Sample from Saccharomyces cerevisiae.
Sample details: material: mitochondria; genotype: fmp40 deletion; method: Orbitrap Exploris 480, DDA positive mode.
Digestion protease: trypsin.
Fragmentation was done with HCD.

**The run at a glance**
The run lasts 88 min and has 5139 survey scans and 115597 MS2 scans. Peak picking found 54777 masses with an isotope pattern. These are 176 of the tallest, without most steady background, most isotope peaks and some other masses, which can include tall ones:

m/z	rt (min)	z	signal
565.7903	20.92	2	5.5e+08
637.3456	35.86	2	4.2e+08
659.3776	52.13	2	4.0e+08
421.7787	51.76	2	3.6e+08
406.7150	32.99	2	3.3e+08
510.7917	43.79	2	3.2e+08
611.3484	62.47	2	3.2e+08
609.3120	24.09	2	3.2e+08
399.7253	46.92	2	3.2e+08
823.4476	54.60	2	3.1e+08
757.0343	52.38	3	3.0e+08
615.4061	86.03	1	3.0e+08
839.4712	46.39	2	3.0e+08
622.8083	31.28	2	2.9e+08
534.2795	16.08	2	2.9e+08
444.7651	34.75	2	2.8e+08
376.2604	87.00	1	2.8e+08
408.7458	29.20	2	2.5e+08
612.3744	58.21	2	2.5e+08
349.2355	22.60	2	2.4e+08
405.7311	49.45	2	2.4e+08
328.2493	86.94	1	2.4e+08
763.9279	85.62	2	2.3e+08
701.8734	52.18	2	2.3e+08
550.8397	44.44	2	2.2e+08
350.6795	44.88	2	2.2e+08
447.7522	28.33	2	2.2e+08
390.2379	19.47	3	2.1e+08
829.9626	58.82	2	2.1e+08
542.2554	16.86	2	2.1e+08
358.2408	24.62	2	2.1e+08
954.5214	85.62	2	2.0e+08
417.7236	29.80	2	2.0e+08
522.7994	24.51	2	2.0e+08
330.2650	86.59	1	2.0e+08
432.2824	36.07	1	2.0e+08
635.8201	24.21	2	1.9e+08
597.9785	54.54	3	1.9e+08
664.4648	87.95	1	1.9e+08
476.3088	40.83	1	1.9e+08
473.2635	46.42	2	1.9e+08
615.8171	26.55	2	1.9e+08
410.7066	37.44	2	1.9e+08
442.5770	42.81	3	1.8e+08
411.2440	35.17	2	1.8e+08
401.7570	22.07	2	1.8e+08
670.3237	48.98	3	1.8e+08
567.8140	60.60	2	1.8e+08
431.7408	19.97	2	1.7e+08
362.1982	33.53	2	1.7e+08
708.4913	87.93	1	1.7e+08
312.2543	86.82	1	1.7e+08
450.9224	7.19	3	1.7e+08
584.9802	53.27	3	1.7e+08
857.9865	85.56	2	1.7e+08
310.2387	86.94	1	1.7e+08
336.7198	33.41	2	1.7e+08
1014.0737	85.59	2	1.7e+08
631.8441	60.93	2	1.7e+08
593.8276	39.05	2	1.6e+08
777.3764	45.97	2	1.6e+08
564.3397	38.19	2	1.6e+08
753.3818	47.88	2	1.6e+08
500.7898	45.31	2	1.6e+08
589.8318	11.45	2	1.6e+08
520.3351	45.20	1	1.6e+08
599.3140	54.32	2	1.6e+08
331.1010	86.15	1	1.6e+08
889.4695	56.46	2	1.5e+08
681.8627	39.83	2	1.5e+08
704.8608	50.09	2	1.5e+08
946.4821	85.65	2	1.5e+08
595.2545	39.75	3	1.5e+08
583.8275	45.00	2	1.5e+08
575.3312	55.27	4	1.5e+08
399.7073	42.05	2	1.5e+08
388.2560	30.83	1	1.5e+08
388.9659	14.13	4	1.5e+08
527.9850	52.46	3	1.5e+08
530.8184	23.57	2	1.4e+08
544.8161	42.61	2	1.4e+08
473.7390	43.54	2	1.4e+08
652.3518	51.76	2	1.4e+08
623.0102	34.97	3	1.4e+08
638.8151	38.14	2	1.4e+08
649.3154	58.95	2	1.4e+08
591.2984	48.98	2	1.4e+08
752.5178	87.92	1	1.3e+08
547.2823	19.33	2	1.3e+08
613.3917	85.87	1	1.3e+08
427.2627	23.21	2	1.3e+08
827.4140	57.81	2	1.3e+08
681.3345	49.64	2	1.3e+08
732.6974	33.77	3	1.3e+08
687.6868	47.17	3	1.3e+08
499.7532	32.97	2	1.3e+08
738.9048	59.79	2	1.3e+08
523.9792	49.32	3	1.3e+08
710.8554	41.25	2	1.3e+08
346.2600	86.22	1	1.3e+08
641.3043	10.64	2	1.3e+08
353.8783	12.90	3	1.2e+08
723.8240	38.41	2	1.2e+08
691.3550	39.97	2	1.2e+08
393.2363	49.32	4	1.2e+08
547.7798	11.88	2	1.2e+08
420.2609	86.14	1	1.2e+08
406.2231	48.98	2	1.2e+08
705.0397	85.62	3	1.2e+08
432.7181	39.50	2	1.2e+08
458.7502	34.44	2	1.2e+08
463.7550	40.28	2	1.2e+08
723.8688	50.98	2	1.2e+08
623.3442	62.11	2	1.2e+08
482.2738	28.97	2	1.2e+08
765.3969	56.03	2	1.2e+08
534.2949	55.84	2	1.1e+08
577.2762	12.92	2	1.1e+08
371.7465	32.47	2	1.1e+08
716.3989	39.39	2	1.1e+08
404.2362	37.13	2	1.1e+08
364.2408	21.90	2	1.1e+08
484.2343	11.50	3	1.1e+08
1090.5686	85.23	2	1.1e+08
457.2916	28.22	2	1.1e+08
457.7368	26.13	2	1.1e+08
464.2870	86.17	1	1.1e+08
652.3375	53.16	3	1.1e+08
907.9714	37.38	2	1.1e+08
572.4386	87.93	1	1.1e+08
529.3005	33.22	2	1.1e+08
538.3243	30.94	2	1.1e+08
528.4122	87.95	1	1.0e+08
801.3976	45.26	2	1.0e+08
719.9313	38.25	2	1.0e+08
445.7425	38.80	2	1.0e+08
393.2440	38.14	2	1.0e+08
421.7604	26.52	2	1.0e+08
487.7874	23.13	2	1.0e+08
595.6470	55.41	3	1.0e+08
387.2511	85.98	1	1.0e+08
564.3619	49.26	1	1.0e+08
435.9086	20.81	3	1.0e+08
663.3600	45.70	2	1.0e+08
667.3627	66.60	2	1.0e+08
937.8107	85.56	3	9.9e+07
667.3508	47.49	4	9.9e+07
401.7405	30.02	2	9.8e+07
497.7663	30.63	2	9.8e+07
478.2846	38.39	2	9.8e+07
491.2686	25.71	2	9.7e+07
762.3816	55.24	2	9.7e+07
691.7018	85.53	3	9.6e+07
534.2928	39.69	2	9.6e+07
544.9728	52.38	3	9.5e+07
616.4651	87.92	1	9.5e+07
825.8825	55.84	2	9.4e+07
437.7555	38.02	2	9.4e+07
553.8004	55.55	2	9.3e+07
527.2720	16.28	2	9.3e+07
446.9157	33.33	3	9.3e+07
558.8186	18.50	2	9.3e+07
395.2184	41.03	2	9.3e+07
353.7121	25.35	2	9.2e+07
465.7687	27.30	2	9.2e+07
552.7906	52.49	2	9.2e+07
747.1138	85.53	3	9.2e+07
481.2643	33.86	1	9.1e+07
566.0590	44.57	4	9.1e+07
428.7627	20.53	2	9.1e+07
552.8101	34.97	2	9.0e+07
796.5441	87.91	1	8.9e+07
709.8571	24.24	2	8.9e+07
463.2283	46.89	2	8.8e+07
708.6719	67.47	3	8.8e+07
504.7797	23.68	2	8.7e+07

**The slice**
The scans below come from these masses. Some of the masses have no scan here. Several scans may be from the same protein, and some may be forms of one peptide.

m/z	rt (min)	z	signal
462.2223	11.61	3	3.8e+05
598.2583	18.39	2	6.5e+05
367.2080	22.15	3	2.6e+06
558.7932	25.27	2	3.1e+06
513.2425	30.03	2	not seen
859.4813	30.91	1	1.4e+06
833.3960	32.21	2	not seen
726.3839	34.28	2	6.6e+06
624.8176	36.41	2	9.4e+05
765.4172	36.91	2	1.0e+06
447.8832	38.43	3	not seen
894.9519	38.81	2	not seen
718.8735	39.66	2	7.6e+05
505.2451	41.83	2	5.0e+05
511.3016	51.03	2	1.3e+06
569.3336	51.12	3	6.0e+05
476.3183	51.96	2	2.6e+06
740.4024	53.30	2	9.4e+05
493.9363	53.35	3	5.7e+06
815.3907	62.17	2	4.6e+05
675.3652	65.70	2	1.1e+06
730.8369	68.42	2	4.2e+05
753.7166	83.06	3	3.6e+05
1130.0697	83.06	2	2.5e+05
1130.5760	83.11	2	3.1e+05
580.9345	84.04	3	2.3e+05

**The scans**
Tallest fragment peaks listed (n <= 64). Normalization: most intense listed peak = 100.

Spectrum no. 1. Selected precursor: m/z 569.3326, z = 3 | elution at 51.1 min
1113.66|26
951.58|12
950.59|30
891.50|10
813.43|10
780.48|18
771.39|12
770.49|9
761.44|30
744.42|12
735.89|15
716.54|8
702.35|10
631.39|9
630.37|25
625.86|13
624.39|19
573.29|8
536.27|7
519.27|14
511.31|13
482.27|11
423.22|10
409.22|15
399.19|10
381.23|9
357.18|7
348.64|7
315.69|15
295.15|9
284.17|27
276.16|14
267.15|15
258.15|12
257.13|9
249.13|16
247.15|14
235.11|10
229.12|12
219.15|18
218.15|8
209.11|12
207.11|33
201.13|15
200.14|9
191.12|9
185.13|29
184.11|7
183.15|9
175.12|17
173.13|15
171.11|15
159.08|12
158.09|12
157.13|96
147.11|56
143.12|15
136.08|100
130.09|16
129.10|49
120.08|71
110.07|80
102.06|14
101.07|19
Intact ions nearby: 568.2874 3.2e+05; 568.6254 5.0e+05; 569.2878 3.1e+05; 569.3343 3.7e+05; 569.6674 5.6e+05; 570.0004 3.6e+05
Matched peaks: 147.11 [y1], 284.17 [y2], 511.31 [y4], 624.39 [y5], 780.48 [y7], 950.59 [y9], 1113.66 [y10], 625.86 [y11 2+], 761.44 [y14 2+], 185.13 [b2], 813.43 [b8], 129.10 [y1-H2O], 130.09 [y1-NH3], 267.15 [y2-NH3], 157.13 [a2], 143.12 [internal GI-CO], 171.11 [internal GI], 173.13 [internal LS-CO], 201.13 [internal LS], 209.11 [internal AH], 409.22 [internal SLAH], 110.07 [imm H], 136.08 [imm Y]
Best hit: ALSLAHYGIGVINLHK
Probability: 99%

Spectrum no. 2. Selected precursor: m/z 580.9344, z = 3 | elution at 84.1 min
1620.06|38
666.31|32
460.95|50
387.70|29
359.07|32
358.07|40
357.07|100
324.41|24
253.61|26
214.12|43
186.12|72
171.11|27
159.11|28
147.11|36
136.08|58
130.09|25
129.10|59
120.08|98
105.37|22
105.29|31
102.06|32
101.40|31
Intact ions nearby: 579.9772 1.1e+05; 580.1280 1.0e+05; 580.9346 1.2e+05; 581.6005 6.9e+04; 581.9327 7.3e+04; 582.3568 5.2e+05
Matched peaks: none
Best hit: none found

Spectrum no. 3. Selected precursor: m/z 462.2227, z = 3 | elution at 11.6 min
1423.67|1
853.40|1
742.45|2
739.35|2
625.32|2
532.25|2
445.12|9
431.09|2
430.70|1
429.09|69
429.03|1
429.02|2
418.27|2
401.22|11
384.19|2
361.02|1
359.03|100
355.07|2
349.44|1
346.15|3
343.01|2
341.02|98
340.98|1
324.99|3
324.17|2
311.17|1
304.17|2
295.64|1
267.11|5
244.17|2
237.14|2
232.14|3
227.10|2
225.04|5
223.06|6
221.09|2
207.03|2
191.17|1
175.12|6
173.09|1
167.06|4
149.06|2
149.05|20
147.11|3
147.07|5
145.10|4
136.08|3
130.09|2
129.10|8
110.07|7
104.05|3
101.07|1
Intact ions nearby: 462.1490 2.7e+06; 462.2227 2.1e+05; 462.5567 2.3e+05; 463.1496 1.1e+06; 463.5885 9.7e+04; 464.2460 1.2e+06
Matched peaks: 175.12 [y1], 401.22 [y3], 532.25 [y4], 625.32 [b5], 739.35 [b6], 853.40 [b7], 384.19 [y3-NH3], 104.05 [imm M], 110.07 [imm H]
Best hit: LNHLM(+15.99)NNMPER
Probability: 90%

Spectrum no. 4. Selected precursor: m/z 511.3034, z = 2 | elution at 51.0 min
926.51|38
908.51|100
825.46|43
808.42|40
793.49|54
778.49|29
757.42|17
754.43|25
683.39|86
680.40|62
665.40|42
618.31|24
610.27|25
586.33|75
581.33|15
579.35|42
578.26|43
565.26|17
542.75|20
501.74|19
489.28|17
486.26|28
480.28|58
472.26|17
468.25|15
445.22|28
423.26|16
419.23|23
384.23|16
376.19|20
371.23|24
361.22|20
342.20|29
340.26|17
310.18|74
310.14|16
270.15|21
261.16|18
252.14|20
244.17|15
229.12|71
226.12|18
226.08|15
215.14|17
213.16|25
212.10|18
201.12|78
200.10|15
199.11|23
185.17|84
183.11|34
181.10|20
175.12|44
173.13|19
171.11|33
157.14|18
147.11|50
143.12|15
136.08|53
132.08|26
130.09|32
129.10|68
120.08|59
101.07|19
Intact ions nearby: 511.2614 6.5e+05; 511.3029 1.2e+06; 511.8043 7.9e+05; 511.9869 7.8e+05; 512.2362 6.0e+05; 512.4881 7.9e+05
Matched peaks: 147.11 [y1], 310.18 [y2], 423.26 [y3], 480.28 [y4], 579.35 [y5], 680.40 [y6], 793.49 [y7], 908.51 [y8], 229.12 [b2], 342.20 [b3], 129.10 [y1-H2O], 130.09 [y1-NH3], 581.33 [b6-H2O], 201.12 [a2], 371.23 [internal LTVG], 136.08 [imm Y]
Best hit: IDLTVGIYK
Probability: 99%

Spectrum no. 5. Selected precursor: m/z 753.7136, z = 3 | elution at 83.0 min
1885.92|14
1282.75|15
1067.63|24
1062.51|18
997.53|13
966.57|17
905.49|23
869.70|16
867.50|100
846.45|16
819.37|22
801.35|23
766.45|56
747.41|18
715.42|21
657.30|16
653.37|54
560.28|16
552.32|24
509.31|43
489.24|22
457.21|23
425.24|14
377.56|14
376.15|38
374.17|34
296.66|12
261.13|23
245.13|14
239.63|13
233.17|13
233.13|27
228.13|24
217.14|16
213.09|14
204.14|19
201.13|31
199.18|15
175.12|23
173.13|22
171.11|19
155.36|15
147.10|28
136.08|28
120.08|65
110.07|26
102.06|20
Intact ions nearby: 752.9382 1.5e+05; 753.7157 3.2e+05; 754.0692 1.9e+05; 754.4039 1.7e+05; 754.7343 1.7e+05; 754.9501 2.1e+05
Matched peaks: 175.12 [y1], 552.32 [y4], 653.37 [y5], 766.45 [y6], 867.50 [y7], 966.57 [y8], 1067.63 [y9], 261.13 [b2], 376.15 [b3], 489.24 [b4], 560.28 [b5], 425.24 [b4-CH4SO], 657.30 [b6-H2O], 801.35 [b8-H2O], 233.13 [a2], 173.13 [internal TV-CO], 201.13 [internal TV], 374.17 [internal PFE], 102.06 [imm E], 120.08 [imm F], 136.08 [imm Y]
Best hit: M(+15.99)IDIAN(+0.98)GSPFETVTLTTLYR
Probability: 90%

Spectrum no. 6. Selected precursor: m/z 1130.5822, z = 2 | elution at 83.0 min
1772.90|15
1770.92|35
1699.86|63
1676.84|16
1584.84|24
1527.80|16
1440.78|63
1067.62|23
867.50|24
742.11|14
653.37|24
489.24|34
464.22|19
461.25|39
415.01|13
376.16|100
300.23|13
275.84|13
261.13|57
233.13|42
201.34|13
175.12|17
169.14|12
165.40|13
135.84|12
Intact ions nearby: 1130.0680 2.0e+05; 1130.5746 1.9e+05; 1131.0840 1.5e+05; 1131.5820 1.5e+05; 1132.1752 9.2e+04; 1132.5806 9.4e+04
Matched peaks: 175.12 [y1], 653.37 [y5], 867.50 [y7], 1067.62 [y9], 1440.78 [y12], 1527.80 [y13], 1584.84 [y14], 1699.86 [y15], 1770.92 [y16], 261.13 [b2], 376.16 [b3], 489.24 [b4], 233.13 [a2], 461.25 [a4]
Best hit: M(+15.99)IDIAN(+0.98)GSPFETVTLTTLYR with an M+1 precursor
Probability: 65%
Not ruled out: M(+15.99)IDIANGSPFETVTLTTLYR with an M+2 precursor (25%)
Either deamidation, or the instrument picked a heavier isotope.

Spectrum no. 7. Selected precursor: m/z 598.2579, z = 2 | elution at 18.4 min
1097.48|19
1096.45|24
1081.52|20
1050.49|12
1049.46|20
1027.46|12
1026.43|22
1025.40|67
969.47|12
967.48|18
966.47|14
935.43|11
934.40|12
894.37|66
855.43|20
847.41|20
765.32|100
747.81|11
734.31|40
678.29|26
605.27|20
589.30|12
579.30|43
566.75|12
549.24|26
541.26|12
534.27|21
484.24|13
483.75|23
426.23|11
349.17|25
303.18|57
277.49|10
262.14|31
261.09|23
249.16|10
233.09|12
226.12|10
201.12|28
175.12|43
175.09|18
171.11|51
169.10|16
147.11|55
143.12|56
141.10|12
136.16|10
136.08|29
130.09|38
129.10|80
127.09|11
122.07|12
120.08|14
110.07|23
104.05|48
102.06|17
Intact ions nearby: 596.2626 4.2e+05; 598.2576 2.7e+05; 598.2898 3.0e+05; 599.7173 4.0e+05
Matched peaks: 175.12 [y1], 303.18 [y2], 549.24 [y4], 678.29 [y5], 765.32 [y6], 894.37 [y7], 1025.40 [y8], 1096.45 [y9], 171.11 [b2], 143.12 [a2], 102.06 [imm E], 104.05 [imm M]
Best hit: VAMESEMDQR
Probability: 99%

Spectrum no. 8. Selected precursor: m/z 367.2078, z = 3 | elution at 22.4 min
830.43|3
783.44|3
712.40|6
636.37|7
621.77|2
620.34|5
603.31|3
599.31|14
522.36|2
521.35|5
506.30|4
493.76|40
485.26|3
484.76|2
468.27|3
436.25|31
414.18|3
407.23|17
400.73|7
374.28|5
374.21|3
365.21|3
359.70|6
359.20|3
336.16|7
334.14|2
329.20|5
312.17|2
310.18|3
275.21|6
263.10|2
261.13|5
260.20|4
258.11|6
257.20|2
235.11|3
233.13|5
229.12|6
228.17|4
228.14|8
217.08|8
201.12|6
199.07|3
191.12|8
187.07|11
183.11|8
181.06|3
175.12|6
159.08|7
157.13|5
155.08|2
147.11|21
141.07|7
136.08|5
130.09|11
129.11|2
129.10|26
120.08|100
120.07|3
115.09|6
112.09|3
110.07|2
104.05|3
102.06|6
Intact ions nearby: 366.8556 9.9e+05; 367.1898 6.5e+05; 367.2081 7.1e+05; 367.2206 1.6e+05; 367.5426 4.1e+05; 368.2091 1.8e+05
Matched peaks: 175.12 [y1], 329.20 [y3], 365.21 [y6 2+], 400.73 [y7 2+], 436.25 [y8 2+], 493.76 [y9 2+], 229.12 [b2], 312.17 [y3-NH3], 468.27 [y4-NH3], 599.31 [y5-NH3], 712.40 [y6-NH3], 783.44 [y7-NH3], 484.76 [y9-H2O 2+], 485.26 [y9-NH3 2+], 201.12 [a2], 258.11 [internal DAA], 104.05 [imm M], 112.09 [imm R-NH3], 129.11 [imm R]
Best hit: LDAAIMRPGR
Probability: 99%

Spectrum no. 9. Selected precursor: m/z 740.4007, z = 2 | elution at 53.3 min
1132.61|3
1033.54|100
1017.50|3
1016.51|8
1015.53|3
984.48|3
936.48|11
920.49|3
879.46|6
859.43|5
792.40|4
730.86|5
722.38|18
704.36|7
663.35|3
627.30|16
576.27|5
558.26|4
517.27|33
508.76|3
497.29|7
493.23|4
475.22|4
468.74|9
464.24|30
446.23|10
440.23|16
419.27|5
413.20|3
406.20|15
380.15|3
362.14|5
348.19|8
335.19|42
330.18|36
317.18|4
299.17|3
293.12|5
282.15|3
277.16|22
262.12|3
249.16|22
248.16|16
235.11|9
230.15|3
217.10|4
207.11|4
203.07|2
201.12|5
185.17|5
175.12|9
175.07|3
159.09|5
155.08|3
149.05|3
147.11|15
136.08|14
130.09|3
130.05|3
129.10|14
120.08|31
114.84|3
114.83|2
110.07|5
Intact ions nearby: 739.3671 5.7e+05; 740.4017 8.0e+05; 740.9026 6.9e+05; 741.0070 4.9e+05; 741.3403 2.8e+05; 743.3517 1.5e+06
Matched peaks: 175.12 [y1], 879.46 [y7], 440.23 [y7 2+], 936.48 [y8], 468.74 [y8 2+], 1033.54 [y9], 517.27 [y9 2+], 1132.61 [y10], 235.11 [b2], 348.19 [b3], 1016.51 [y9-NH3], 508.76 [y9-NH3 2+], 217.10 [b2-H2O], 330.18 [b3-H2O], 207.11 [a2], 155.08 [internal PG], 201.12 [internal SL], 110.07 [imm H], 120.08 [imm F], 159.09 [imm W]
Best hit: FSLVPGPGNHWIR
Probability: 99%

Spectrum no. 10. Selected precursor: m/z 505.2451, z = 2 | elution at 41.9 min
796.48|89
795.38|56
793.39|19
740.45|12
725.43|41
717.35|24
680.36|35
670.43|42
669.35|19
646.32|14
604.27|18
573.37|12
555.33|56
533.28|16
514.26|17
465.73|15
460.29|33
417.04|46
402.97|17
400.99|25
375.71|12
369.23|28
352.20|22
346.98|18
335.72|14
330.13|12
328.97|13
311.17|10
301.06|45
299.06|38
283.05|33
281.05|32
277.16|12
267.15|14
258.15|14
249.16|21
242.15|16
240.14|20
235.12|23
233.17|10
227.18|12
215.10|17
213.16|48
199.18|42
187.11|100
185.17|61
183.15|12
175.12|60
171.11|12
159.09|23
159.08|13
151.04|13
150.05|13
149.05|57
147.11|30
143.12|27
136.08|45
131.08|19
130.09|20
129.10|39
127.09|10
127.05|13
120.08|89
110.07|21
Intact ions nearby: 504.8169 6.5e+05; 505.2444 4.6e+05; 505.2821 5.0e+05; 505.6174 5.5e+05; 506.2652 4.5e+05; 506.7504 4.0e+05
Matched peaks: 175.12 [y1], 533.28 [y4], 267.15 [y4 2+], 680.36 [y5], 795.38 [y6], 215.10 [b2], 330.13 [b3], 187.11 [a2], 120.08 [imm F]
Best hit: DVDFMVQR
Probability: 98%

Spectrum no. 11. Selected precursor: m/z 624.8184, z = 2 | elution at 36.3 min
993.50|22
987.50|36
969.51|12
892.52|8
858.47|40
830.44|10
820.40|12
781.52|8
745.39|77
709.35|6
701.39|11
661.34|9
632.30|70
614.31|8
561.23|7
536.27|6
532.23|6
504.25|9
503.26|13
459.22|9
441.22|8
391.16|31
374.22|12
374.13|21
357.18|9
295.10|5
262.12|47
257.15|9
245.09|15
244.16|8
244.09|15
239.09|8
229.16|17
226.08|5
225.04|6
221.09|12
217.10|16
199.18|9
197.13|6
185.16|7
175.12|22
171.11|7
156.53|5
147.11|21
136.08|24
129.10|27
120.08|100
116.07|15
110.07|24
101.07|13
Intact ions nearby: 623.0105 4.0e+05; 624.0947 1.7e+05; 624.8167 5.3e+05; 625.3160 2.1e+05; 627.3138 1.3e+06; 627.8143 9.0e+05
Matched peaks: 175.12 [y1], 374.22 [y3], 503.26 [y4], 632.30 [y5], 745.39 [y6], 858.47 [y7], 987.50 [y8], 262.12 [b2], 391.16 [b3], 245.09 [b2-NH3], 374.13 [b3-NH3], 226.08 [internal NE-H2O], 244.09 [internal NE], 357.18 [internal NEL], 101.07 [imm Q], 120.08 [imm F]
Best hit: FNELIEEAQR
Probability: 99%

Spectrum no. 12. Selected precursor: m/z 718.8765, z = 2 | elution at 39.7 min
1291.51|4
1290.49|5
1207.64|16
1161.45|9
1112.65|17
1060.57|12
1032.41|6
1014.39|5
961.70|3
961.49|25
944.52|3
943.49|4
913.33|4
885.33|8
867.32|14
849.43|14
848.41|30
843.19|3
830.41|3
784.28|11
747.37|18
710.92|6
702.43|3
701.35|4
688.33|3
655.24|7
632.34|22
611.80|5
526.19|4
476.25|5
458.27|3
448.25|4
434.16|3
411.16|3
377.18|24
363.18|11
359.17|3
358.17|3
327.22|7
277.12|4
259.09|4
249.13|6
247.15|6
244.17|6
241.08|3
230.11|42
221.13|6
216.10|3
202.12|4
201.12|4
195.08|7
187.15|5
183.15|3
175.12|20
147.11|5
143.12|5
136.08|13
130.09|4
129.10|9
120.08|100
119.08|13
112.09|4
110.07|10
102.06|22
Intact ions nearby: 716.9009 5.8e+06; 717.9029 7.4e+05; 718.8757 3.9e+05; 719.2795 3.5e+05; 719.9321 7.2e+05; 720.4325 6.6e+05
Matched peaks: 175.12 [y1], 458.27 [y4], 632.34 [y6], 747.37 [y7], 848.41 [y8], 961.49 [y9], 1060.57 [y10], 1207.64 [y11], 230.11 [b2], 377.18 [b3], 476.25 [b4], 830.41 [y8-H2O], 943.49 [y9-H2O], 359.17 [b3-H2O], 202.12 [a2], 247.15 [internal FV], 112.09 [imm R-NH3], 120.08 [imm F]
Best hit: TQFVLTN(+0.98)SSPSVR
Probability: 99%

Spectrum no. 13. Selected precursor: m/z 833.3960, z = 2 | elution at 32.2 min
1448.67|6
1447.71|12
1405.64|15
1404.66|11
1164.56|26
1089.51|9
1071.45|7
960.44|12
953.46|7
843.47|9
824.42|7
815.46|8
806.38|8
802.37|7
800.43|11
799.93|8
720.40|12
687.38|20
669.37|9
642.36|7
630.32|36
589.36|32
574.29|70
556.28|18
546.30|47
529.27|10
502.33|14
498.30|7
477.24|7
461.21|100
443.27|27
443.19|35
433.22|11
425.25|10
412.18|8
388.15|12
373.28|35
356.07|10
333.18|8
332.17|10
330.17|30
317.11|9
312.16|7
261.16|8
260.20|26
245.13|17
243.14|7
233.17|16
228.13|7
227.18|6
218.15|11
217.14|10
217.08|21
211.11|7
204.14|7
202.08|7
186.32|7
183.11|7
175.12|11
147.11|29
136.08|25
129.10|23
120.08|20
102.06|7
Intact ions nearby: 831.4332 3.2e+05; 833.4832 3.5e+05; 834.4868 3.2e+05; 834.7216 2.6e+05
Matched peaks: none
Best hit: none found

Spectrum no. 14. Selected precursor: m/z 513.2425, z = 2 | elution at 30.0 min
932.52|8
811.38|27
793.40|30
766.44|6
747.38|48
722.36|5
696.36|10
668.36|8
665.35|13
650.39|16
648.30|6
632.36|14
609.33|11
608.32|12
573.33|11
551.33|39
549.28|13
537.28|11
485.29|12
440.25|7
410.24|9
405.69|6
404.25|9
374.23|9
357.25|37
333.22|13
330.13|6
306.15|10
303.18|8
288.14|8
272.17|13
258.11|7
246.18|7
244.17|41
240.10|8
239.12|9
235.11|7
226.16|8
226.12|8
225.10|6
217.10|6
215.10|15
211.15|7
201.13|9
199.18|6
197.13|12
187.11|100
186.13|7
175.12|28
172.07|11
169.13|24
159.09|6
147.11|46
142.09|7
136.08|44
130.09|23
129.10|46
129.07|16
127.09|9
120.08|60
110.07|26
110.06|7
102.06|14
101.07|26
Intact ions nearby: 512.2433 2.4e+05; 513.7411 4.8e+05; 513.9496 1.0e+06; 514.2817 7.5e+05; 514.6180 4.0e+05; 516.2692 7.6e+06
Relative to scan 10, this peptide measures about 15.99 Da heavier. The peaks in common include that scan's b2, b3 and y1. Shifted by that mass: scan 10's y4 to 549.28, y5 to 696.36, y6 to 811.38.
Matched peaks: 175.12 [y1], 303.18 [y2], 549.28 [y4], 696.36 [y5], 811.38 [y6], 215.10 [b2], 330.13 [b3], 485.29 [y4-CH4SO], 632.36 [y5-CH4SO], 747.38 [y6-CH4SO], 187.11 [a2], 101.07 [imm Q], 120.08 [imm F]
Best hit: DVDFM(+15.99)VQR
Probability: 99%
Further peaks fit a co-eluting peptide: AGQTHLGQPVFASVK, charge 3, m/z 513.95; its peaks: 129.07 [b2], 147.11 [y1], 246.18 [y2], 333.22 [y3], 404.25 [y4], 650.39 [y6], 793.40 [b8], 932.52 [y9]

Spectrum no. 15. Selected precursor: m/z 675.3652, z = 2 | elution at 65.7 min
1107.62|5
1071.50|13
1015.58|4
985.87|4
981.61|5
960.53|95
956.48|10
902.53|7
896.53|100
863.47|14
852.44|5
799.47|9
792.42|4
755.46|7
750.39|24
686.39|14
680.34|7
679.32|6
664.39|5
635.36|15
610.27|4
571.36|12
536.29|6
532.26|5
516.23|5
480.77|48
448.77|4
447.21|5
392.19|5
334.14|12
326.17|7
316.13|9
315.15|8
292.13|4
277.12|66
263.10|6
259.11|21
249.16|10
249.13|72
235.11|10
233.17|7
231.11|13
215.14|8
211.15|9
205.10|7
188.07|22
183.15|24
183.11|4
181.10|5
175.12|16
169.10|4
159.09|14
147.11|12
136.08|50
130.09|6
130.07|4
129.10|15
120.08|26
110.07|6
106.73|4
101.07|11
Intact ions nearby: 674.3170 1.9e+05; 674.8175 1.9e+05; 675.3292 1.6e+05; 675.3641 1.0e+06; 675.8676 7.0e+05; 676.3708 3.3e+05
Matched peaks: 175.12 [y1], 536.29 [y4], 635.36 [y5], 750.39 [y6], 863.47 [y7], 960.53 [y8], 480.77 [y8 2+], 277.12 [b2], 571.36 [y5-CH4SO], 686.39 [y6-CH4SO], 799.47 [y7-CH4SO], 896.53 [y8-CH4SO], 448.77 [y8-CH4SO 2+], 259.11 [b2-H2O], 249.13 [a2], 183.15 [internal IP-CO], 211.15 [internal IP], 215.14 [internal LT], 326.17 [internal PLD], 120.08 [imm F]
Best hit: EFIPLDVM(+15.99)LTR
Probability: 99%

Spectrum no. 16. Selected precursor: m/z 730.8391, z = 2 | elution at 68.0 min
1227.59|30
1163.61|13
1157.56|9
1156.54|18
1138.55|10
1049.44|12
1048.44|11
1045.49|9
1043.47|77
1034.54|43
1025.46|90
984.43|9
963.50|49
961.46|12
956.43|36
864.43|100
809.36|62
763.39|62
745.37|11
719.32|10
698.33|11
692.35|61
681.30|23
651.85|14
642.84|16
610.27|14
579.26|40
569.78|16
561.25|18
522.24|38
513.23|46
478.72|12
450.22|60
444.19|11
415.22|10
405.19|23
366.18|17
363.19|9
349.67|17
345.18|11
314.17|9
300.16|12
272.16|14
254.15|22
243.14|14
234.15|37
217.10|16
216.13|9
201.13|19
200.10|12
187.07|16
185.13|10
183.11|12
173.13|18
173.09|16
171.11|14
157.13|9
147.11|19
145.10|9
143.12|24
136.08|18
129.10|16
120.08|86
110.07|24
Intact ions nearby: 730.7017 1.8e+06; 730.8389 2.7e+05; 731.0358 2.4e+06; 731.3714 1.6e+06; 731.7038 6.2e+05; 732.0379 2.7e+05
Matched peaks: 147.11 [y1], 719.32 [y5], 1048.44 [y8], 187.07 [b2], 300.16 [b3], 129.10 [y1-H2O], 984.43 [y8-CH4SO], 272.16 [a3], 120.08 [imm F], 136.08 [imm Y], 1049.44 [y8 iso1]
Best hit: EGILDDVYDFM(+15.99)K
Probability: 90%
Further peaks fit a co-eluting peptide: DLHPM(+15.99)AQFSIAVTALESESK, charge 3, m/z 730.70; its peaks: 234.15 [y2], 363.19 [y3], 366.18 [b3], 450.22 [y4], 579.26 [y5], 610.27 [b5], 763.39 [y7], 809.36 [b7], 864.43 [y8], 956.43 [b8], 1034.54 [y10], 1043.47 [b9], 1227.59 [b11]

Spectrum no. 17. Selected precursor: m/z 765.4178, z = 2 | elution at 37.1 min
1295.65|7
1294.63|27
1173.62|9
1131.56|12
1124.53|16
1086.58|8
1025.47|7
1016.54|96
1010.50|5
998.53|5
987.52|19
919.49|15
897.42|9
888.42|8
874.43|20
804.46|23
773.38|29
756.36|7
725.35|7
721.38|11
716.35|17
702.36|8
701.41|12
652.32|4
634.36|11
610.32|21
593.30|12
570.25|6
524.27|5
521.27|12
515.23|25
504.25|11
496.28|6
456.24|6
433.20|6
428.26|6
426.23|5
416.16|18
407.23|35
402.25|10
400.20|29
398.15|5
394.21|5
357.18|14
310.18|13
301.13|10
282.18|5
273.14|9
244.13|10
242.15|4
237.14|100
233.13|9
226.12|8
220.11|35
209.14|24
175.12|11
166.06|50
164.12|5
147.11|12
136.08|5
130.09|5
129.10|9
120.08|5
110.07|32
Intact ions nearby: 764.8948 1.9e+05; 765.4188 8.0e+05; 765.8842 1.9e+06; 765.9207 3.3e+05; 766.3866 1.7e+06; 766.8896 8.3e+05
Matched peaks: 147.11 [y1], 433.20 [y4], 504.25 [y5], 773.38 [y8], 874.43 [y9], 987.52 [y10], 1086.58 [y11], 1173.62 [y12], 244.13 [b3], 130.09 [y1-NH3], 756.36 [y8-NH3], 226.12 [b3-H2O], 426.23 [b5-H2O], 129.10 [a2]
Best hit: VGSLSVITPATANN(+0.98)GK
Probability: 80%
Not ruled out: VGSLSVITPATAN(+0.98)NGK (15%)
Same sequence; the site is what is uncertain.

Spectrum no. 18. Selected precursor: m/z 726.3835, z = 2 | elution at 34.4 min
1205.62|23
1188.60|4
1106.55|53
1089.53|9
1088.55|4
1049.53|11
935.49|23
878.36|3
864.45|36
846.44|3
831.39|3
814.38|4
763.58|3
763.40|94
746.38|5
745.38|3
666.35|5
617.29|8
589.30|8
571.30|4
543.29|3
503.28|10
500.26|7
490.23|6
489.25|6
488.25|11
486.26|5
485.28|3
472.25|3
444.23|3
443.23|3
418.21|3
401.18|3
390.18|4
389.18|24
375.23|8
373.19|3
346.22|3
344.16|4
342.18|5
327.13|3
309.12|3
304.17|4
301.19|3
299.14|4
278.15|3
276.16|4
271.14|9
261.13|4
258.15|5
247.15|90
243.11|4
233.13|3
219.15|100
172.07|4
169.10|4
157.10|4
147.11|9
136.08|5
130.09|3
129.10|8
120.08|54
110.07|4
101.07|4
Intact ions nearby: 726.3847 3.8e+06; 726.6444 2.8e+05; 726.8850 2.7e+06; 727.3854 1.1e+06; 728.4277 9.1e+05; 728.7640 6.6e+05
Matched peaks: 147.11 [y1], 276.16 [y2], 375.23 [y3], 503.28 [y4], 666.35 [y5], 763.40 [y6], 864.45 [y7], 935.49 [y8], 1049.53 [y9], 1106.55 [y10], 1205.62 [y11], 247.15 [b2], 346.22 [b3], 129.10 [y1-H2O], 130.09 [y1-NH3], 258.15 [y2-H2O], 485.28 [y4-H2O], 486.26 [y4-NH3], 846.44 [y7-H2O], 1088.55 [y10-H2O], 1089.53 [y10-NH3], 1188.60 [y11-NH3], 500.26 [b5-NH3], 571.30 [b6-NH3], 219.15 [a2], 157.10 [internal VG], 172.07 [internal GN], 233.13 [internal PY-CO], 243.11 [internal GNA], 261.13 [internal PY], 271.14 [internal VGN], 304.17 [internal FVG], 342.18 [internal VGNA], 344.16 [internal GNAT], 389.18 [internal PYQ], 418.21 [internal FVGN], 488.25 [internal PYQV], 490.23 [internal TPYQ], 101.07 [imm Q], 120.08 [imm F], 136.08 [imm Y]
Best hit: VFVGNATPYQVEK
Probability: 99%

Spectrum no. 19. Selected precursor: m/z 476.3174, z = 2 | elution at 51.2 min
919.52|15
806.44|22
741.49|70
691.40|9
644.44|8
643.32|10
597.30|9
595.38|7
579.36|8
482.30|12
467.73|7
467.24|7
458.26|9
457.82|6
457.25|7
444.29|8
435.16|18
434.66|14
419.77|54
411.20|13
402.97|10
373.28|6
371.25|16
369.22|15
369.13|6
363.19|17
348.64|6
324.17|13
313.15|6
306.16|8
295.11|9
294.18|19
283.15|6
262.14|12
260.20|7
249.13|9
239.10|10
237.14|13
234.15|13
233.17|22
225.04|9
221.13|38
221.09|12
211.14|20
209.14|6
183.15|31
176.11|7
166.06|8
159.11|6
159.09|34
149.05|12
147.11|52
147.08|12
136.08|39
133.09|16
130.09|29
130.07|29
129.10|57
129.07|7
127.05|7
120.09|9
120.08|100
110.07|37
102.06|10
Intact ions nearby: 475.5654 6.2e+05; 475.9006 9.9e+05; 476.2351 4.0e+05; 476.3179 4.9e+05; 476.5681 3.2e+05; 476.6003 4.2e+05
Matched peaks: 147.11 [y1], 260.20 [y2], 373.28 [y3], 644.44 [y6], 741.49 [y7], 371.25 [y7 2+], 419.77 [y8 2+], 211.14 [b2], 579.36 [b6], 129.10 [y1-H2O], 130.09 [y1-NH3], 183.15 [a2], 369.22 [internal PASL], 482.30 [internal PASLL], 595.38 [internal PASLLL]
Best hit: IPPASLLLK
Probability: 99%

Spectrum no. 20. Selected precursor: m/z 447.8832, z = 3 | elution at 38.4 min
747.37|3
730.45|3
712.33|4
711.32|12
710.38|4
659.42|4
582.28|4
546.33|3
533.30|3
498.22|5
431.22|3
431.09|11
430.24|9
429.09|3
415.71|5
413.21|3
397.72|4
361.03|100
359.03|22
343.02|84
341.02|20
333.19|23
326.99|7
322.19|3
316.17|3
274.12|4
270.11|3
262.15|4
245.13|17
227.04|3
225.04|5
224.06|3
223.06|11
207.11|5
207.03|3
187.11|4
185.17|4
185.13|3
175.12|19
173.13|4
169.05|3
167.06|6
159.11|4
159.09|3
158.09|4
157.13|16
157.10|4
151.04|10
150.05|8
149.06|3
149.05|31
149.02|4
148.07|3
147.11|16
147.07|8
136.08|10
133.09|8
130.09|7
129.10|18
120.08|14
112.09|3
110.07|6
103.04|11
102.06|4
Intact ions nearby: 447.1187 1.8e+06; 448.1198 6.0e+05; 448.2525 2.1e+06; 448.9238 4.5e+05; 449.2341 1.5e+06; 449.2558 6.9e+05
Matched peaks: none
Best hit: none found

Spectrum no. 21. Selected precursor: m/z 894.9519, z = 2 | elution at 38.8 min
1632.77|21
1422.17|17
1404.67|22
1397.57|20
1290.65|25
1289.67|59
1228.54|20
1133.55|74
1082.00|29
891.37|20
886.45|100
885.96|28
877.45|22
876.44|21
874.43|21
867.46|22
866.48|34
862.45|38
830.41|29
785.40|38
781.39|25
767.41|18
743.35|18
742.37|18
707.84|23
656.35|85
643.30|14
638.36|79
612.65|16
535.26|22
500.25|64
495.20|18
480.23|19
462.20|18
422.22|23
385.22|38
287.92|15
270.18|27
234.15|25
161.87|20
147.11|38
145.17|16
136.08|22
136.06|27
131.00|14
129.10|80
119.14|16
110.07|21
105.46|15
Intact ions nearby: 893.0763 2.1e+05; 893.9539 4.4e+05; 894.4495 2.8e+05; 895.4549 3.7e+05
Matched peaks: 656.35 [y6], 1289.67 [y11], 1404.67 [y12], 1632.77 [y14], 385.22 [b3], 500.25 [b4], 742.37 [b6], 1133.55 [b9], 707.84 [b12 2+], 885.96 [parent-H2O 2+], 886.45 [parent-NH3 2+], 110.07 [imm H], 136.08 [imm Y]
Best hit: RLDDLEYIDSHGISR
Probability: 90%

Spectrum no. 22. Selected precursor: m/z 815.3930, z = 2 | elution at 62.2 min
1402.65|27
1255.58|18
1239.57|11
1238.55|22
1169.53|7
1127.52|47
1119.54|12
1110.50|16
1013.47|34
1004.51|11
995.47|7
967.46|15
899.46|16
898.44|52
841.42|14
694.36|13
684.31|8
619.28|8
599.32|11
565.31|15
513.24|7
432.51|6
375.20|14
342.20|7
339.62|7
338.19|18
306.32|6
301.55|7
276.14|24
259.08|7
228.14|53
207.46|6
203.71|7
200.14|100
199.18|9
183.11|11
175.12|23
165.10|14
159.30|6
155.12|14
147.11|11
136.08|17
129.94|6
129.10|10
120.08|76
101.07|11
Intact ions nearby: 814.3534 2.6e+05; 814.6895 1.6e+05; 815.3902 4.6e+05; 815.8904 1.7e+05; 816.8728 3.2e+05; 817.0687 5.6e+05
Matched peaks: 175.12 [y1], 338.19 [y2], 565.31 [y4], 694.36 [y5], 841.42 [y6], 898.44 [y7], 1013.47 [y8], 1127.52 [y9], 1255.58 [y10], 1402.65 [y11], 228.14 [b2], 375.20 [b3], 995.47 [y8-H2O], 1110.50 [y9-NH3], 1238.55 [y10-NH3], 619.28 [y10-H2O 2+], 200.14 [a2], 276.14 [internal FQ], 101.07 [imm Q], 120.08 [imm F], 136.08 [imm Y]
Best hit: NIFQNN(+0.98)GFENIYR
Probability: 99%

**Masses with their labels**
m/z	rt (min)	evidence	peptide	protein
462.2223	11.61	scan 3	LNHLM(+15.99)NNMPER	BCS1
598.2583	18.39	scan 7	VAMESEMDQR	YKL133C
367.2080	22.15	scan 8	LDAAIMRPGR	BCS1
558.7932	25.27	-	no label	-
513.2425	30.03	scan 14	DVDFM(+15.99)VQR	AAT1
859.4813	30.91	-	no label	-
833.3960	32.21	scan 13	no label	-
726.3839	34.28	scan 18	VFVGNATPYQVEK	BCS1
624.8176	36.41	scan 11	FNELIEEAQR	YKL133C
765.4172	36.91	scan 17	VGSLSVITPATANN(+0.98)GK (site uncertain)	AAT1
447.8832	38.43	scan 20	no label	-
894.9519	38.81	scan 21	RLDDLEYIDSHGISR	MCP2
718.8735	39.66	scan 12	TQFVLTN(+0.98)SSPSVR	GEP7
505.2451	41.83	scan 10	DVDFMVQR	AAT1
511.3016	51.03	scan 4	IDLTVGIYK	AAT1
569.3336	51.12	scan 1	ALSLAHYGIGVINLHK	YKL133C
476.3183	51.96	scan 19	IPPASLLLK	GEP7
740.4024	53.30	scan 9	FSLVPGPGNHWIR	BCS1
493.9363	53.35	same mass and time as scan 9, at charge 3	FSLVPGPGNHWIR	BCS1
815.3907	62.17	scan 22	NIFQNN(+0.98)GFENIYR	AAT1
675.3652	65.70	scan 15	EFIPLDVM(+15.99)LTR	MCP2
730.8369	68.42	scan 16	EGILDDVYDFM(+15.99)K	BCS1
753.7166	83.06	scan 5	M(+15.99)IDIAN(+0.98)GSPFETVTLTTLYR	BCS1
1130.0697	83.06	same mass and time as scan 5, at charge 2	M(+15.99)IDIAN(+0.98)GSPFETVTLTTLYR	BCS1
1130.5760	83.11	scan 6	M(+15.99)IDIAN(+0.98)GSPFETVTLTTLYR with an M+1 precursor (uncertain)	BCS1
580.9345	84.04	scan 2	no label	-

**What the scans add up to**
- Scans 1, 7 and 11: 3 peptides of Protein MRG3-like (YKL133C, P36066). These scans cover residues 394-403, 407-422 and 444-453 of its 463 residues.
- Scans 3, 5, 6, 8, 9, 16 and 18: 6 peptides of Mitochondrial chaperone BCS1 (BCS1, P32839). These scans cover residues 132-144, 160-179, 236-247, 303-313, 370-379 and 384-396 of its 456 residues.
- Scans 4, 10, 14, 17 and 22: 4 peptides of Aspartate aminotransferase, mitochondrial (AAT1, Q01802). These scans cover residues 47-55, 160-172, 295-310 and 363-370 of its 451 residues.
- Scans 12 and 19: 2 peptides of Genetic interactor of prohibitin 7, mitochondrial (GEP7, P53171). These scans cover residues 43-51 and 186-198 of its 287 residues.
- Scans 15 and 21: 2 peptides of ABC1 family protein MCP2 (MCP2, Q06567). These scans cover residues 218-228 and 305-319 of its 569 residues.